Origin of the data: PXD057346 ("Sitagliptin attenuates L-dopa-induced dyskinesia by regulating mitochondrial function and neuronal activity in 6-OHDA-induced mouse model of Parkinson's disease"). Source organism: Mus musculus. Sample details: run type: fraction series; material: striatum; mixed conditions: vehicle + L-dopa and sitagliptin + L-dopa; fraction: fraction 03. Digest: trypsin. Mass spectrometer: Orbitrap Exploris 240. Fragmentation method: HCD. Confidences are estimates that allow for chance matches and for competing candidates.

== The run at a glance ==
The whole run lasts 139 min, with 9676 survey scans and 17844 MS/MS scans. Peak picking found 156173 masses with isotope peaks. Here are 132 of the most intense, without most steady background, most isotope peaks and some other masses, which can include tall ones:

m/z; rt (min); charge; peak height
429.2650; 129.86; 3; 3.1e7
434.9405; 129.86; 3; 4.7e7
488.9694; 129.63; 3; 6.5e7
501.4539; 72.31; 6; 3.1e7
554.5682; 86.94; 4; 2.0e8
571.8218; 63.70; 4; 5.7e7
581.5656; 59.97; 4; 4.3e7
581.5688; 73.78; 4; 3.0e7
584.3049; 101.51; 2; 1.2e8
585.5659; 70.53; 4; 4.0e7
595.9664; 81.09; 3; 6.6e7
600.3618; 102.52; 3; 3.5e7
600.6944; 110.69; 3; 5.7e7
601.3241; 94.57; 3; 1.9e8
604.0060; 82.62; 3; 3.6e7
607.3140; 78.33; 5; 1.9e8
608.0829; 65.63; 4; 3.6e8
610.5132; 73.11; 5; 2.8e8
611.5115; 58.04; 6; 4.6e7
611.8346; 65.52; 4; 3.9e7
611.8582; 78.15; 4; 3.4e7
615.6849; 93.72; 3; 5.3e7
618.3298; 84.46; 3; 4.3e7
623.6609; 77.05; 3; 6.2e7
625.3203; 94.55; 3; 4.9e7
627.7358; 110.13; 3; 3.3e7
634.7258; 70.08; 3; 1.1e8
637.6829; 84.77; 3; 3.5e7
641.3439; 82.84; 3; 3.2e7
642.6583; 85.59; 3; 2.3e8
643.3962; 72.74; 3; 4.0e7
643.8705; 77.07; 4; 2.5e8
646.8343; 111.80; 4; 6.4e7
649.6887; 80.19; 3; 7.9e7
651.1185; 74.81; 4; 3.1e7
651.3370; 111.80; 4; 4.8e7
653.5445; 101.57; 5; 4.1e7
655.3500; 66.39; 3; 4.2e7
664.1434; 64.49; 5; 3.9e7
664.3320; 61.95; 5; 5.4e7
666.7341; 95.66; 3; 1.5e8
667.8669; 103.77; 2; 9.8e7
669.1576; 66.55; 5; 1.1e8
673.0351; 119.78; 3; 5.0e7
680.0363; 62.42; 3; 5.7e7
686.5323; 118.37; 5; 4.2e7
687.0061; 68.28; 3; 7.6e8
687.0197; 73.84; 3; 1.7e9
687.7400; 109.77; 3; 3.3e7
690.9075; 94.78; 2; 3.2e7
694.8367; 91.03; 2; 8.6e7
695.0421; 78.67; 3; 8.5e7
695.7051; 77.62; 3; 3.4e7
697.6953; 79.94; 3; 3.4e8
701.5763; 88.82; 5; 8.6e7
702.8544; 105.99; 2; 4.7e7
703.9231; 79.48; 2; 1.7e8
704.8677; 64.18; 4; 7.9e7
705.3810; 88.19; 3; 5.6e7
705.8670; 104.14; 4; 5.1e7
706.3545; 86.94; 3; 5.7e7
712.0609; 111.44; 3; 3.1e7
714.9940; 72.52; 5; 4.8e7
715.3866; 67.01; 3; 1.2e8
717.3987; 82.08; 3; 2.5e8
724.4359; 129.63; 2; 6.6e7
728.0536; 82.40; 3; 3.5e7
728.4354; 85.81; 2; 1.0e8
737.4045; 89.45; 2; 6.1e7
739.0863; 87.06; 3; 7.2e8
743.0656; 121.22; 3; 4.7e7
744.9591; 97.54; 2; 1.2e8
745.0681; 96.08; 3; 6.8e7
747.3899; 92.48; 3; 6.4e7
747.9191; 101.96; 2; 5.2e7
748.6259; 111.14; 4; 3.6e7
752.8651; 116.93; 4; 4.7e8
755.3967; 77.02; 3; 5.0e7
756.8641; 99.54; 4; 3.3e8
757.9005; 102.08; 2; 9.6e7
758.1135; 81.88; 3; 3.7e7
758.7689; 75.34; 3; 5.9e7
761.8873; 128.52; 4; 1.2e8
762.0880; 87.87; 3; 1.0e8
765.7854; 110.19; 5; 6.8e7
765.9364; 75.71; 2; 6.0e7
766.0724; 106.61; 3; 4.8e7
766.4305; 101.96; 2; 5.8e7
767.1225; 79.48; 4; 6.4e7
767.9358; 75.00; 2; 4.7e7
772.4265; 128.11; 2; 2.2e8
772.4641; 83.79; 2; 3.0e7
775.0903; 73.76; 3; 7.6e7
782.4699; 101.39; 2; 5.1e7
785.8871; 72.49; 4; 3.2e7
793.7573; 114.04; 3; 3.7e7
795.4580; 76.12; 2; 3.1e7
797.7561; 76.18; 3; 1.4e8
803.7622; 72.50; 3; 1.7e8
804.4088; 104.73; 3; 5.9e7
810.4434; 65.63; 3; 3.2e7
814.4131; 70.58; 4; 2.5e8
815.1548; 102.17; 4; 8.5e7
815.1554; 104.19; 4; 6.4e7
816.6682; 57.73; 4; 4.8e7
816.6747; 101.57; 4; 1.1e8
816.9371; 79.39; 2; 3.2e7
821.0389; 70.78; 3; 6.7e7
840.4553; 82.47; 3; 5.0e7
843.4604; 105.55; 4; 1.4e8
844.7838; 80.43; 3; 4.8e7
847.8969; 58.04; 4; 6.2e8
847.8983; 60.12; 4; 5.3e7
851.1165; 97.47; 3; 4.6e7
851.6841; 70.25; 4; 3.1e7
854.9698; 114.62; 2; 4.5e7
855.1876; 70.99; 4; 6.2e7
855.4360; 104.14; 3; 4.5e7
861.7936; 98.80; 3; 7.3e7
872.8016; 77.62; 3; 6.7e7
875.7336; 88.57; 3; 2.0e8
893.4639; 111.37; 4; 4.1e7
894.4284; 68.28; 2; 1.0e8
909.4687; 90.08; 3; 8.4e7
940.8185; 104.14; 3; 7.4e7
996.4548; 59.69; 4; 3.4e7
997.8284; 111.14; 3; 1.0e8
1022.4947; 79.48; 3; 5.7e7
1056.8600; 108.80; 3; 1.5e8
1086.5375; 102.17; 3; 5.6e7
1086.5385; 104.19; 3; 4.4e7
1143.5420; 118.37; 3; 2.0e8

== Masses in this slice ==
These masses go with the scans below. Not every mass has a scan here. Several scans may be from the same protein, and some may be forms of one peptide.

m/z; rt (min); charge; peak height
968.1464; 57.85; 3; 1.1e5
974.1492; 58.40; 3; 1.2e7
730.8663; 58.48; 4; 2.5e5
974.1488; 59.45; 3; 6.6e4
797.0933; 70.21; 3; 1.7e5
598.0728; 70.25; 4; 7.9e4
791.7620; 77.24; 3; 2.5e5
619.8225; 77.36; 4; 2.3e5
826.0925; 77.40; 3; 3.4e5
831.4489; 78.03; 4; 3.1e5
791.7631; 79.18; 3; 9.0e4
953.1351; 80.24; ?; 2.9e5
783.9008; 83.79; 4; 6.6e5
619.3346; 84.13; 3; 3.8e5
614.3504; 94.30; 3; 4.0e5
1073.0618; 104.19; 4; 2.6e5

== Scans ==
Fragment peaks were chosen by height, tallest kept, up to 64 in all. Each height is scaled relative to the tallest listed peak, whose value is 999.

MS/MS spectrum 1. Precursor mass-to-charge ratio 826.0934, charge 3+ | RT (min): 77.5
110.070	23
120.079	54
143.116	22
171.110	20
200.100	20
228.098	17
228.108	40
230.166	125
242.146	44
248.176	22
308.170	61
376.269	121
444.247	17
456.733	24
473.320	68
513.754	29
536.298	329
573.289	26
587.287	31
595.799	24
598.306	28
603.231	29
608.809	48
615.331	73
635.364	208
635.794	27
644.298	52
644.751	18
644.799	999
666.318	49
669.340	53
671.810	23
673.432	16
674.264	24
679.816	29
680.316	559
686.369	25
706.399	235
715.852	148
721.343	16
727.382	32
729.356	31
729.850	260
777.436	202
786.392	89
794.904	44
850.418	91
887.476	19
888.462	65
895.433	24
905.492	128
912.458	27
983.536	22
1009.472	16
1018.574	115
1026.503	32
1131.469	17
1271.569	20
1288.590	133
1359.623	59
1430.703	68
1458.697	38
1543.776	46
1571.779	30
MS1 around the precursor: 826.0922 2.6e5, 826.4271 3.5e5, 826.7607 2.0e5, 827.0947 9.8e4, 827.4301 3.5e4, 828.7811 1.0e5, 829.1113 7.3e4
Ion assignments:
376.269 y(1)
536.298 y(2)
635.364 y(3)
706.399 y(4)
777.436 y(5)
905.492 y(6)
1018.574 y(7)
615.331 b(3)
308.170 b(3)^2
686.369 b(4)
912.458 b(6)
456.733 b(6)^2
1026.503 b(8)
513.754 b(8)^2
587.287 b(9)^2
1288.590 b(10)
644.799 b(10)^2
1359.623 b(11)
680.316 b(11)^2
1458.697 b(12)
729.850 b(12)^2
1571.779 b(13)
786.392 b(13)^2
850.418 b(14)^2
888.462 y(6)-NH3
242.146 b(2)-NH3^2
598.306 b(3)-NH3
669.340 b(4)-NH3
895.433 b(6)-NH3
1009.472 b(8)-NH3
1271.569 b(10)-NH3
635.794 b(10)-H2O^2
671.810 b(11)-NH3^2
721.343 b(12)-NH3^2
1430.703 a(12)
1543.776 a(13)
143.116 int. AV-CO
171.110 int. AV
200.100 int. QA
603.231 int. PEGGFD
120.079 imm F
230.166 whole tag
Potential peptides: {"(tmt)-NRDAPEGGFDAVLQAAVC(cam)K(tmt)": "high"}

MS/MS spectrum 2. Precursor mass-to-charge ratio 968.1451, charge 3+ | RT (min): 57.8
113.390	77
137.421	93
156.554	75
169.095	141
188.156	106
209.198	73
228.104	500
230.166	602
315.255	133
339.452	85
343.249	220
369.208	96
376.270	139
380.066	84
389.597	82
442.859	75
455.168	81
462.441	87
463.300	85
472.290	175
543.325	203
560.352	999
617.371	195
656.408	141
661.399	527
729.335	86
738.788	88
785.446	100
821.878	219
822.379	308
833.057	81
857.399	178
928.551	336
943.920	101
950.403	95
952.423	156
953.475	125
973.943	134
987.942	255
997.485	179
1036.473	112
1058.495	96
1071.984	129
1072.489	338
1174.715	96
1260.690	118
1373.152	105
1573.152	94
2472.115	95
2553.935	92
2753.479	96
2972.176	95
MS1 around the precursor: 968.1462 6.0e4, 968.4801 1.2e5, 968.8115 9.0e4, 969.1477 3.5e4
Ion assignments:
376.270 y(1)
463.300 y(2)
560.352 y(3)
661.399 y(4)
928.551 y(7)
1260.690 y(11)
953.475 y(17)^2
343.249 b(1)
472.290 b(2)
543.325 b(3)
656.408 b(4)
785.446 b(5)
997.485 b(7)
821.878 b(13)^2
952.423 b(16)^2
987.942 b(17)^2
1036.473 b(18)^2
1071.984 b(19)^2
943.920 b(16)-NH3^2
315.255 a(1)
169.095 int. AP
369.208 int. PAVT
455.168 int. IED(-h2o)D
230.166 whole tag
822.379 b(13)^2+i
Potential peptides: {"(tmt)-LEAIED(-h2o)DSGRETDSSSAPAVTPSK(tmt)": "low", "(tmt)-LEAIEDD(-h2o)SGRETDSSSAPAVTPSK(tmt)": "low"}
The doubt is over which residue is modified.

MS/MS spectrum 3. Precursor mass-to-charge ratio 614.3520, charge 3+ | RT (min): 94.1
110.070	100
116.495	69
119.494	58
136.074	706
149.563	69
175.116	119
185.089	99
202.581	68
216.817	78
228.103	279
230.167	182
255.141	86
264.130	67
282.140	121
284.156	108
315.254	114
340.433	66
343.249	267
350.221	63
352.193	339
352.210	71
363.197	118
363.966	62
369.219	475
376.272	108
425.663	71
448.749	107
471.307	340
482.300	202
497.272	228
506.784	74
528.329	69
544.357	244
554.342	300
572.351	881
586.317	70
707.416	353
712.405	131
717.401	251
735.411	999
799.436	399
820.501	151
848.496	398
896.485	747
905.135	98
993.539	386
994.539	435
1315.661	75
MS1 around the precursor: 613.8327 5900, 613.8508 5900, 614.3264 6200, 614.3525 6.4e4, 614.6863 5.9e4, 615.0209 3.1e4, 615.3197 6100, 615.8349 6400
Ion assignments:
175.116 y(1)
369.219 y(3)
482.300 y(4)
712.405 y(6)
799.436 y(7)
896.485 y(8)
448.749 y(8)^2
993.539 y(9)
497.272 y(9)^2
343.249 b(1)
471.307 b(2)
572.351 b(3)
735.411 b(4)
848.496 b(5)
255.141 y(2)-NH3
352.193 y(3)-NH3
554.342 b(3)-H2O
717.401 b(4)-H2O
315.254 a(1)
544.357 a(3)
707.416 a(4)
820.501 a(5)
185.089 int. PS
264.130 int. PPS-H2O
282.140 int. PPS
284.156 int. PSV
136.074 imm Y
230.167 whole tag
994.539 y(9)+i
Potential peptides: {"(tmt)-LQTYLPPSVMLPPR": "fairly high"}

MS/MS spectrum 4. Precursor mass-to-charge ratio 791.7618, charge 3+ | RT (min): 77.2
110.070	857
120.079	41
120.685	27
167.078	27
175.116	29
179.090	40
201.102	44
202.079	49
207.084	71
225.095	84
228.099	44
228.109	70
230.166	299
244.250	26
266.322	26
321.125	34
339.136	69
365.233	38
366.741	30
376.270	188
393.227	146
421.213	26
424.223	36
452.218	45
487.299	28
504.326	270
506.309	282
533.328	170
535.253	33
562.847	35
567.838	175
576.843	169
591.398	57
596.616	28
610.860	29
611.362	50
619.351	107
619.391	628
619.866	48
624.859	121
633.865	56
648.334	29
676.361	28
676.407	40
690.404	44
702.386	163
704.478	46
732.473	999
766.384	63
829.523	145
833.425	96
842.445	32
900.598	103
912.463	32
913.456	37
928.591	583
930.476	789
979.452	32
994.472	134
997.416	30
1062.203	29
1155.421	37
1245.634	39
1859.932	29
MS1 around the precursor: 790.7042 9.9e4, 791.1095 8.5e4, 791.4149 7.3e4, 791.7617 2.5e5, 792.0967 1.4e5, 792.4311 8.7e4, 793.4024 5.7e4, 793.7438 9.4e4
Ion assignments:
376.270 y(1)
504.326 y(2)
619.351 y(3)
766.384 y(4)
994.472 y(6)
393.227 b(1)
506.309 b(2)
619.391 b(3)
732.473 b(4)
829.523 b(5)
928.591 b(6)
533.328 b(7)^2
576.843 b(8)^2
633.865 b(9)^2
690.404 b(10)^2
487.299 y(2)-NH3
702.386 y(4)-CH4SO
833.425 y(5)-CH4SO
930.476 y(6)-CH4SO
567.838 b(8)-H2O^2
624.859 b(9)-H2O^2
365.233 a(1)
591.398 a(3)
704.478 a(4)
900.598 a(6)
202.079 int. SN
207.084 int. HS-H2O
225.095 int. HS
321.125 int. HSN-H2O
339.136 int. HSN
421.213 int. PVHS
452.218 int. HSNI
535.253 int. PVHSN
648.334 int. PVHSNI
110.070 imm H
230.166 whole tag
Potential peptides: {"(tmt)-YLILPVHSNIPMM(ox)DQK(tmt)": "high"}

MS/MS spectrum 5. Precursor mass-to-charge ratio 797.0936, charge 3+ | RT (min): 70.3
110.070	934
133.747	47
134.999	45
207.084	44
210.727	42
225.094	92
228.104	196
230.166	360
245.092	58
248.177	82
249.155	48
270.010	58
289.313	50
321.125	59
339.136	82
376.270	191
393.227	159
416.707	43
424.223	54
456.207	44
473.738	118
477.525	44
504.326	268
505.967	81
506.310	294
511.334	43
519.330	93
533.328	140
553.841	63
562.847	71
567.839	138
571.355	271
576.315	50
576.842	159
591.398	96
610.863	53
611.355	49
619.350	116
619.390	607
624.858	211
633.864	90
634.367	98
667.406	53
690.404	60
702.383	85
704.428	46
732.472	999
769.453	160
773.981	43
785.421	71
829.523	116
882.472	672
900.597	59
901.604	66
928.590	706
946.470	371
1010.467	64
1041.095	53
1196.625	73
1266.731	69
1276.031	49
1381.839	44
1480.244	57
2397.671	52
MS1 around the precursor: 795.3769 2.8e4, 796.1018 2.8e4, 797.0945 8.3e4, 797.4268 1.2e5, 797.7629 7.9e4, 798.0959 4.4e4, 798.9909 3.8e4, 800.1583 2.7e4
Relative to scan 4, the neutral mass is about 16.00 Da heavier. The peaks in common include that scan's b(6), b(7)^2, b(8)^2, b(9)^2, b(10)^2, y(1), y(2) and y(3). Moved by the same mass: that scan's y(6) to 1010.467.
Ion assignments:
376.270 y(1)
504.326 y(2)
619.350 y(3)
1010.467 y(6)
393.227 b(1)
506.310 b(2)
619.390 b(3)
732.472 b(4)
829.523 b(5)
928.590 b(6)
533.328 b(7)^2
576.842 b(8)^2
1266.731 b(9)
633.864 b(9)^2
690.404 b(10)^2
702.383 y(4)-CH4SO
946.470 y(6)-CH4SO
567.839 b(8)-H2O^2
624.858 b(9)-H2O^2
591.398 a(3)
900.597 a(6)
207.084 int. HS-H2O
225.094 int. HS
245.092 int. PM(ox)
321.125 int. HSN-H2O
339.136 int. HSN
110.070 imm H
230.166 whole tag
634.367 b(9)^2+i
901.604 a(6)+i
Potential peptides: {"(tmt)-YLILPVHSNIPM(ox)M(ox)DQK(tmt)": "high"}

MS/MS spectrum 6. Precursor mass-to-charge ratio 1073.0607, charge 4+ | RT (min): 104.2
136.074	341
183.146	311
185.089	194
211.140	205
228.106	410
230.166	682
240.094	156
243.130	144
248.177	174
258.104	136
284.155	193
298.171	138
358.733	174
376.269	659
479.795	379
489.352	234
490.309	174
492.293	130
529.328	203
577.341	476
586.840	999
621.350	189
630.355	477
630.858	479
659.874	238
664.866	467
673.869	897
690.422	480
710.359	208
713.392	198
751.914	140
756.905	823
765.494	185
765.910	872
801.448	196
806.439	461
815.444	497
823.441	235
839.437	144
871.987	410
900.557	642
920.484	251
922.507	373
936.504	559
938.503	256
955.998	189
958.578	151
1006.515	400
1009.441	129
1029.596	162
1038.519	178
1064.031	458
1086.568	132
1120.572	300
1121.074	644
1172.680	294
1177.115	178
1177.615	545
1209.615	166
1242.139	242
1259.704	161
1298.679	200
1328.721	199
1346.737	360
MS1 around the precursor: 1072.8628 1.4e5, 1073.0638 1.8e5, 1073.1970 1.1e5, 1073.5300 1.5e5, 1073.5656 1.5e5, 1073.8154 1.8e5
Ion assignments:
376.269 y(1)
489.352 y(2)
765.494 y(4)
1038.519 y(16)^2
358.733 b(2)^2
958.578 b(4)
479.795 b(4)^2
529.328 b(5)^2
1172.680 b(6)
586.840 b(6)^2
1259.704 b(7)
630.355 b(7)^2
1346.737 b(8)
673.869 b(8)^2
765.910 b(10)^2
815.444 b(11)^2
871.987 b(12)^2
936.504 b(13)^2
1006.515 y(16)-CH4SO^2
621.350 b(7)-H2O^2
1328.721 b(8)-H2O
664.866 b(8)-H2O^2
713.392 b(9)-H2O^2
756.905 b(10)-H2O^2
806.439 b(11)-H2O^2
185.089 int. SP
240.094 int. EQ-H2O
243.130 int. EI
258.104 int. EQ
284.155 int. PSV
136.074 imm Y
230.166 whole tag
630.858 b(7)^2+i
Potential peptides: {"(tmt)-K(tmt)EIEVDSSPSVLEILDTAGTEQFASM(ox)RDLYIK(tmt) as its M+1 isotope": "fairly high"}

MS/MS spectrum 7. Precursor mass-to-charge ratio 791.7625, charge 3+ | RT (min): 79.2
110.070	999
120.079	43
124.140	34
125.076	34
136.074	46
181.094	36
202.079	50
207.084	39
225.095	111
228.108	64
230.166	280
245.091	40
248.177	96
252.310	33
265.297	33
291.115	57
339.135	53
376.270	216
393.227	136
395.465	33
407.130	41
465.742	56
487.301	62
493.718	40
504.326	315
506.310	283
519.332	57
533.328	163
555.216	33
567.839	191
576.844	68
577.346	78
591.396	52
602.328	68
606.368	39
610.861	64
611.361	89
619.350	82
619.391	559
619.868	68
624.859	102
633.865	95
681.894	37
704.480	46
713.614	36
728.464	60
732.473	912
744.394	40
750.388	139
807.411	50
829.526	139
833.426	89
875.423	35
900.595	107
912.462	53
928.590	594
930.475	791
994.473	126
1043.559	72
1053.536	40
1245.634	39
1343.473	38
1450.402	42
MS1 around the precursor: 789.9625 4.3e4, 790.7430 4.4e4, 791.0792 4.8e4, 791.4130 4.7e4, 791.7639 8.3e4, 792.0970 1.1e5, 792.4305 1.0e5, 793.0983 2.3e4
The same precursor as scan 4, but 2 min later. A modification may sit on another residue here, which would move the fragments between the two sites. Recurring here: that scan's b(6), b(7)^2, b(8)^2, b(9)^2, y(1), y(2), y(3) and y(6).
Ion assignments:
376.270 y(1)
504.326 y(2)
619.350 y(3)
750.388 y(4)
994.473 y(6)
393.227 b(1)
506.310 b(2)
619.391 b(3)
732.473 b(4)
829.526 b(5)
928.590 b(6)
533.328 b(7)^2
576.844 b(8)^2
633.865 b(9)^2
487.301 y(2)-NH3
602.328 y(3)-NH3
833.426 y(5)-CH4SO
930.475 y(6)-CH4SO
1043.559 y(7)-CH4SO
567.839 b(8)-H2O^2
624.859 b(9)-H2O^2
681.894 b(10)-NH3^2
591.396 a(3)
704.480 a(4)
900.595 a(6)
202.079 int. SN
207.084 int. HS-H2O
225.095 int. HS
245.091 int. PM(ox)
339.135 int. HSN
110.070 imm H
136.074 imm Y
230.166 whole tag
577.346 b(8)^2+i
Potential peptides: {"(tmt)-YLILPVHSNIPM(ox)MDQK(tmt)": "fairly high"}

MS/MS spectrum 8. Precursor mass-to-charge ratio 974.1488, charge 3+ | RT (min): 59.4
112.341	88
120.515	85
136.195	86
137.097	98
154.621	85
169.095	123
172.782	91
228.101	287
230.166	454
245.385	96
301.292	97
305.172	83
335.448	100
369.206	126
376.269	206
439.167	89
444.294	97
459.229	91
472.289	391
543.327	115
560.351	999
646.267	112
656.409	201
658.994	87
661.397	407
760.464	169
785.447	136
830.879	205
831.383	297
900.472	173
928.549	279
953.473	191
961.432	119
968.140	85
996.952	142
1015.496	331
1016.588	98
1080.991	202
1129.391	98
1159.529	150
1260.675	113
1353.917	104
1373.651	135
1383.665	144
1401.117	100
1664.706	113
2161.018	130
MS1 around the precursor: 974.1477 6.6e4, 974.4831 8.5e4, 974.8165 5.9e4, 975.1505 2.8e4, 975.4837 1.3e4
Ion assignments:
376.269 y(1)
560.351 y(3)
661.397 y(4)
760.464 y(5)
928.549 y(7)
1260.675 y(11)
953.473 y(17)^2
472.289 b(2)
543.327 b(3)
656.409 b(4)
785.447 b(5)
900.472 b(6)
1015.496 b(7)
830.879 b(13)^2
961.432 b(16)^2
996.952 b(17)^2
1080.991 b(19)^2
444.294 a(2)
968.140 precursor-H2O^3
169.095 int. AP
369.206 int. PAVT
230.166 whole tag
831.383 b(13)^2+i
Potential peptides: {"(tmt)-LEAIEDDSGRETDSSSAPAVTPSK(tmt)": "high"}

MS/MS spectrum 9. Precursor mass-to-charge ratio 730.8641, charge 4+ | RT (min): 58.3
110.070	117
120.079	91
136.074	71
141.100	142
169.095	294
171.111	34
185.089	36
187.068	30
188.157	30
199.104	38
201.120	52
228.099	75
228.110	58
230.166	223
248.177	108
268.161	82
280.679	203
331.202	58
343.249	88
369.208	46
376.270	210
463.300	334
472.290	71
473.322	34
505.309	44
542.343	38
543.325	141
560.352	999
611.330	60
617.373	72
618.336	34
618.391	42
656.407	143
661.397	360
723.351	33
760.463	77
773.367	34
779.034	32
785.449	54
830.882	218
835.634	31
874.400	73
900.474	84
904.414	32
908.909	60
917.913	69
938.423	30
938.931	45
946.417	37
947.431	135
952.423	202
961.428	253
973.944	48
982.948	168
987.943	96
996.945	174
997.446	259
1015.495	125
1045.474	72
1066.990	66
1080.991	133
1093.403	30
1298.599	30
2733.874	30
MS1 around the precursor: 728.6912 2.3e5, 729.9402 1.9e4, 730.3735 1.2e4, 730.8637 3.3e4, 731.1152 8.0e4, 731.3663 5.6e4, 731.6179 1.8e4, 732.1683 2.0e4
The same neutral mass as scan 8, at another charge. The peaks in common include that scan's b(13)^2, b(16)^2, b(17)^2, b(19)^2, y(1), y(3), y(4) and y(5).
Ion assignments:
376.270 y(1)
463.300 y(2)
560.352 y(3)
280.679 y(3)^2
661.397 y(4)
331.202 y(4)^2
760.463 y(5)
343.249 b(1)
472.290 b(2)
543.325 b(3)
656.407 b(4)
785.449 b(5)
900.474 b(6)
1015.495 b(7)
773.367 b(12)^2
830.882 b(13)^2
874.400 b(14)^2
917.913 b(15)^2
961.428 b(16)^2
996.945 b(17)^2
1045.474 b(18)^2
1080.991 b(19)^2
542.343 y(3)-H2O
908.909 b(15)-H2O^2
952.423 b(16)-H2O^2
987.943 b(17)-H2O^2
141.100 int. AP-CO
169.095 int. AP
171.111 int. AV
185.089 int. PS
199.104 int. TP
201.120 int. VT
268.161 int. PAV
369.208 int. PAVT
230.166 whole tag
997.446 b(17)^2+i
Potential peptides: {"(tmt)-LEAIEDDSGRETDSSSAPAVTPSK(tmt)": "high"}

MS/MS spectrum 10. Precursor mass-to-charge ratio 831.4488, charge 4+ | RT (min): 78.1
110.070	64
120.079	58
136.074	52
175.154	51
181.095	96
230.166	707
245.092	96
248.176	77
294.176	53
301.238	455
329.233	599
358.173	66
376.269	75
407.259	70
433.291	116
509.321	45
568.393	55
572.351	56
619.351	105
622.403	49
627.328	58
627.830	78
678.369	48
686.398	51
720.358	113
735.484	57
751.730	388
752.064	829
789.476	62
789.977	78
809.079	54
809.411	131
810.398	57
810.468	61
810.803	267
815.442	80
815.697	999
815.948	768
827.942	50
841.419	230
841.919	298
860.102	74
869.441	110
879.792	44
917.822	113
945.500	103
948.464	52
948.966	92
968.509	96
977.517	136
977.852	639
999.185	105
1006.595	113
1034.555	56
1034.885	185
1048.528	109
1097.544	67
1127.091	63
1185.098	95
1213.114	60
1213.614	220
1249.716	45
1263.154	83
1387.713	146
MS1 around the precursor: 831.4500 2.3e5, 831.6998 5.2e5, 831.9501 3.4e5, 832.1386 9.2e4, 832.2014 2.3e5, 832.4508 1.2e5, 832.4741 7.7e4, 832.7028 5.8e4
Ion assignments:
376.269 y(1)
433.291 y(2)
619.351 y(4)
869.441 y(6)
968.509 y(7)
1097.544 y(8)
627.328 y(9)^2
720.358 y(11)^2
841.419 y(13)^2
948.464 y(15)^2
1127.091 y(16)^2
751.730 y(16)^3
1213.114 y(18)^2
809.079 y(18)^3
879.792 y(20)^3
329.233 b(1)
686.398 b(4)
509.321 b(3)-CH4SO
622.403 b(4)-CH4SO
735.484 b(5)-CH4SO
1006.595 b(8)-CH4SO
301.238 a(1)
815.442 precursor-CH4SO^4
358.173 int. PM(ox)I
572.351 int. N(deam)K(tmt)V
136.074 imm Y
230.166 whole tag
627.830 y(9)^2+i
752.064 y(16)^3+i
809.411 y(18)^3+i
841.919 y(13)^2+i
948.966 y(15)^2+i
Potential peptides: {"(tmt)-VPM(ox)ILVGN(deam)K(tmt)VDLEGEREVSYGEGK(tmt)": "fairly high"}

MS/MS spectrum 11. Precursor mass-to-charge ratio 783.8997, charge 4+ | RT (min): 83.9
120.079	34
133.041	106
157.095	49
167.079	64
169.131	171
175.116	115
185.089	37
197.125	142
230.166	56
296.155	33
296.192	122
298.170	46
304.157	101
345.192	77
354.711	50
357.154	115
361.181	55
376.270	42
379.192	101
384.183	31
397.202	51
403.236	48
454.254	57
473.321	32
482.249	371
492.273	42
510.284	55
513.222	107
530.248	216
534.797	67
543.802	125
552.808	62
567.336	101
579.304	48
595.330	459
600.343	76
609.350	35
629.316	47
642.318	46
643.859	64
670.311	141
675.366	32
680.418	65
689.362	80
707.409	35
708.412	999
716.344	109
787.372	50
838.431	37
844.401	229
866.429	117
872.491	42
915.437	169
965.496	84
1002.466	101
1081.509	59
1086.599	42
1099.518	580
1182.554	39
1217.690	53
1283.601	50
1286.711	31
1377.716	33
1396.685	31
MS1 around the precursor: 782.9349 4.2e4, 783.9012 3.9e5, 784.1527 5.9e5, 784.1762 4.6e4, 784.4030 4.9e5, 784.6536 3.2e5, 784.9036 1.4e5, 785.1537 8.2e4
Ion assignments:
175.116 y(1)
304.157 y(2)
530.248 y(4)
629.316 y(5)
716.344 y(6)
844.401 y(8)
915.437 y(9)
1002.466 y(10)
1099.518 y(11)
345.192 b(1)
482.249 b(2)
595.330 b(3)
298.170 b(3)^2
708.412 b(4)
354.711 b(4)^2
403.236 b(5)^2
552.808 b(8)^2
1217.690 b(9)
609.350 b(9)^2
1377.716 b(10)
689.362 b(10)^2
513.222 y(4)-NH3
1081.509 y(11)-H2O
1182.554 y(12)-CH4SO
1283.601 y(13)-CH4SO
1396.685 y(14)-CH4SO
1086.599 b(8)-H2O
543.802 b(8)-H2O^2
600.343 b(9)-H2O^2
454.254 a(2)
567.336 a(3)
680.418 a(4)
157.095 int. PS-CO
167.079 int. PS-H2O
169.131 int. PV-CO
185.089 int. PS
197.125 int. PV
296.155 int. PPT
296.192 int. PVV
357.154 int. C(cam)PV
384.183 int. PSAGA
397.202 int. PPTT
510.284 int. PPTTI
670.311 int. PPTTIC(cam)
133.041 imm C(cam)
230.166 whole tag
Potential peptides: {"(tmt)-DHILPPTTIC(cam)PVVLTM(ox)PSAGASVPEER": "high"}

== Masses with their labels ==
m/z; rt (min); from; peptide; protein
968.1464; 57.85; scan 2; (tmt)-LEAIED(-h2o)DSGRETDSSSAPAVTPSK(tmt) (site uncertain); Usp14
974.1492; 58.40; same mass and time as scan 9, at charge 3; (tmt)-LEAIEDDSGRETDSSSAPAVTPSK(tmt); Usp14
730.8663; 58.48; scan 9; (tmt)-LEAIEDDSGRETDSSSAPAVTPSK(tmt); Usp14
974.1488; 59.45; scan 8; (tmt)-LEAIEDDSGRETDSSSAPAVTPSK(tmt); Usp14
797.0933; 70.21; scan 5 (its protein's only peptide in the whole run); (tmt)-YLILPVHSNIPM(ox)M(ox)DQK(tmt); Dhx30 (rests on one peptide)
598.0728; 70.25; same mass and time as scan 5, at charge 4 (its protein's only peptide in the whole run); (tmt)-YLILPVHSNIPM(ox)M(ox)DQK(tmt); Dhx30 (rests on one peptide)
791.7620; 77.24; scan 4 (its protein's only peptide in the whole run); (tmt)-YLILPVHSNIPMM(ox)DQK(tmt); Dhx30 (rests on one peptide)
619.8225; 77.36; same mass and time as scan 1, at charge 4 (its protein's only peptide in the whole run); (tmt)-NRDAPEGGFDAVLQAAVC(cam)K(tmt); Itgb5 (rests on one peptide)
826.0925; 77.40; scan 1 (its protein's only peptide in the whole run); (tmt)-NRDAPEGGFDAVLQAAVC(cam)K(tmt); Itgb5 (rests on one peptide)
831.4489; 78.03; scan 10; (tmt)-VPM(ox)ILVGN(deam)K(tmt)VDLEGEREVSYGEGK(tmt); Rap2b
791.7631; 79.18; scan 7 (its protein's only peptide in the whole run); (tmt)-YLILPVHSNIPM(ox)MDQK(tmt); Dhx30 (rests on one peptide)
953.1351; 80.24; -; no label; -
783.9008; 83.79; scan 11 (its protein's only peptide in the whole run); (tmt)-DHILPPTTIC(cam)PVVLTM(ox)PSAGASVPEER; Dgkb (rests on one peptide)
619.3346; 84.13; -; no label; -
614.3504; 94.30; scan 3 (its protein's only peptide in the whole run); (tmt)-LQTYLPPSVMLPPR; Wdr26 (rests on one peptide)
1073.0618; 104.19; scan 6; (tmt)-K(tmt)EIEVDSSPSVLEILDTAGTEQFASM(ox)RDLYIK(tmt) as its M+1 isotope; Rap2b (or a close relative)

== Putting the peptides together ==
- Scans 6 and 10: 2 peptides of Ras-related protein Rap-2b (Rap2b, P61226). These scans cover residues 42-73 and 109-132 of its 183 residues. 1 of the peptides could also come from a close relative.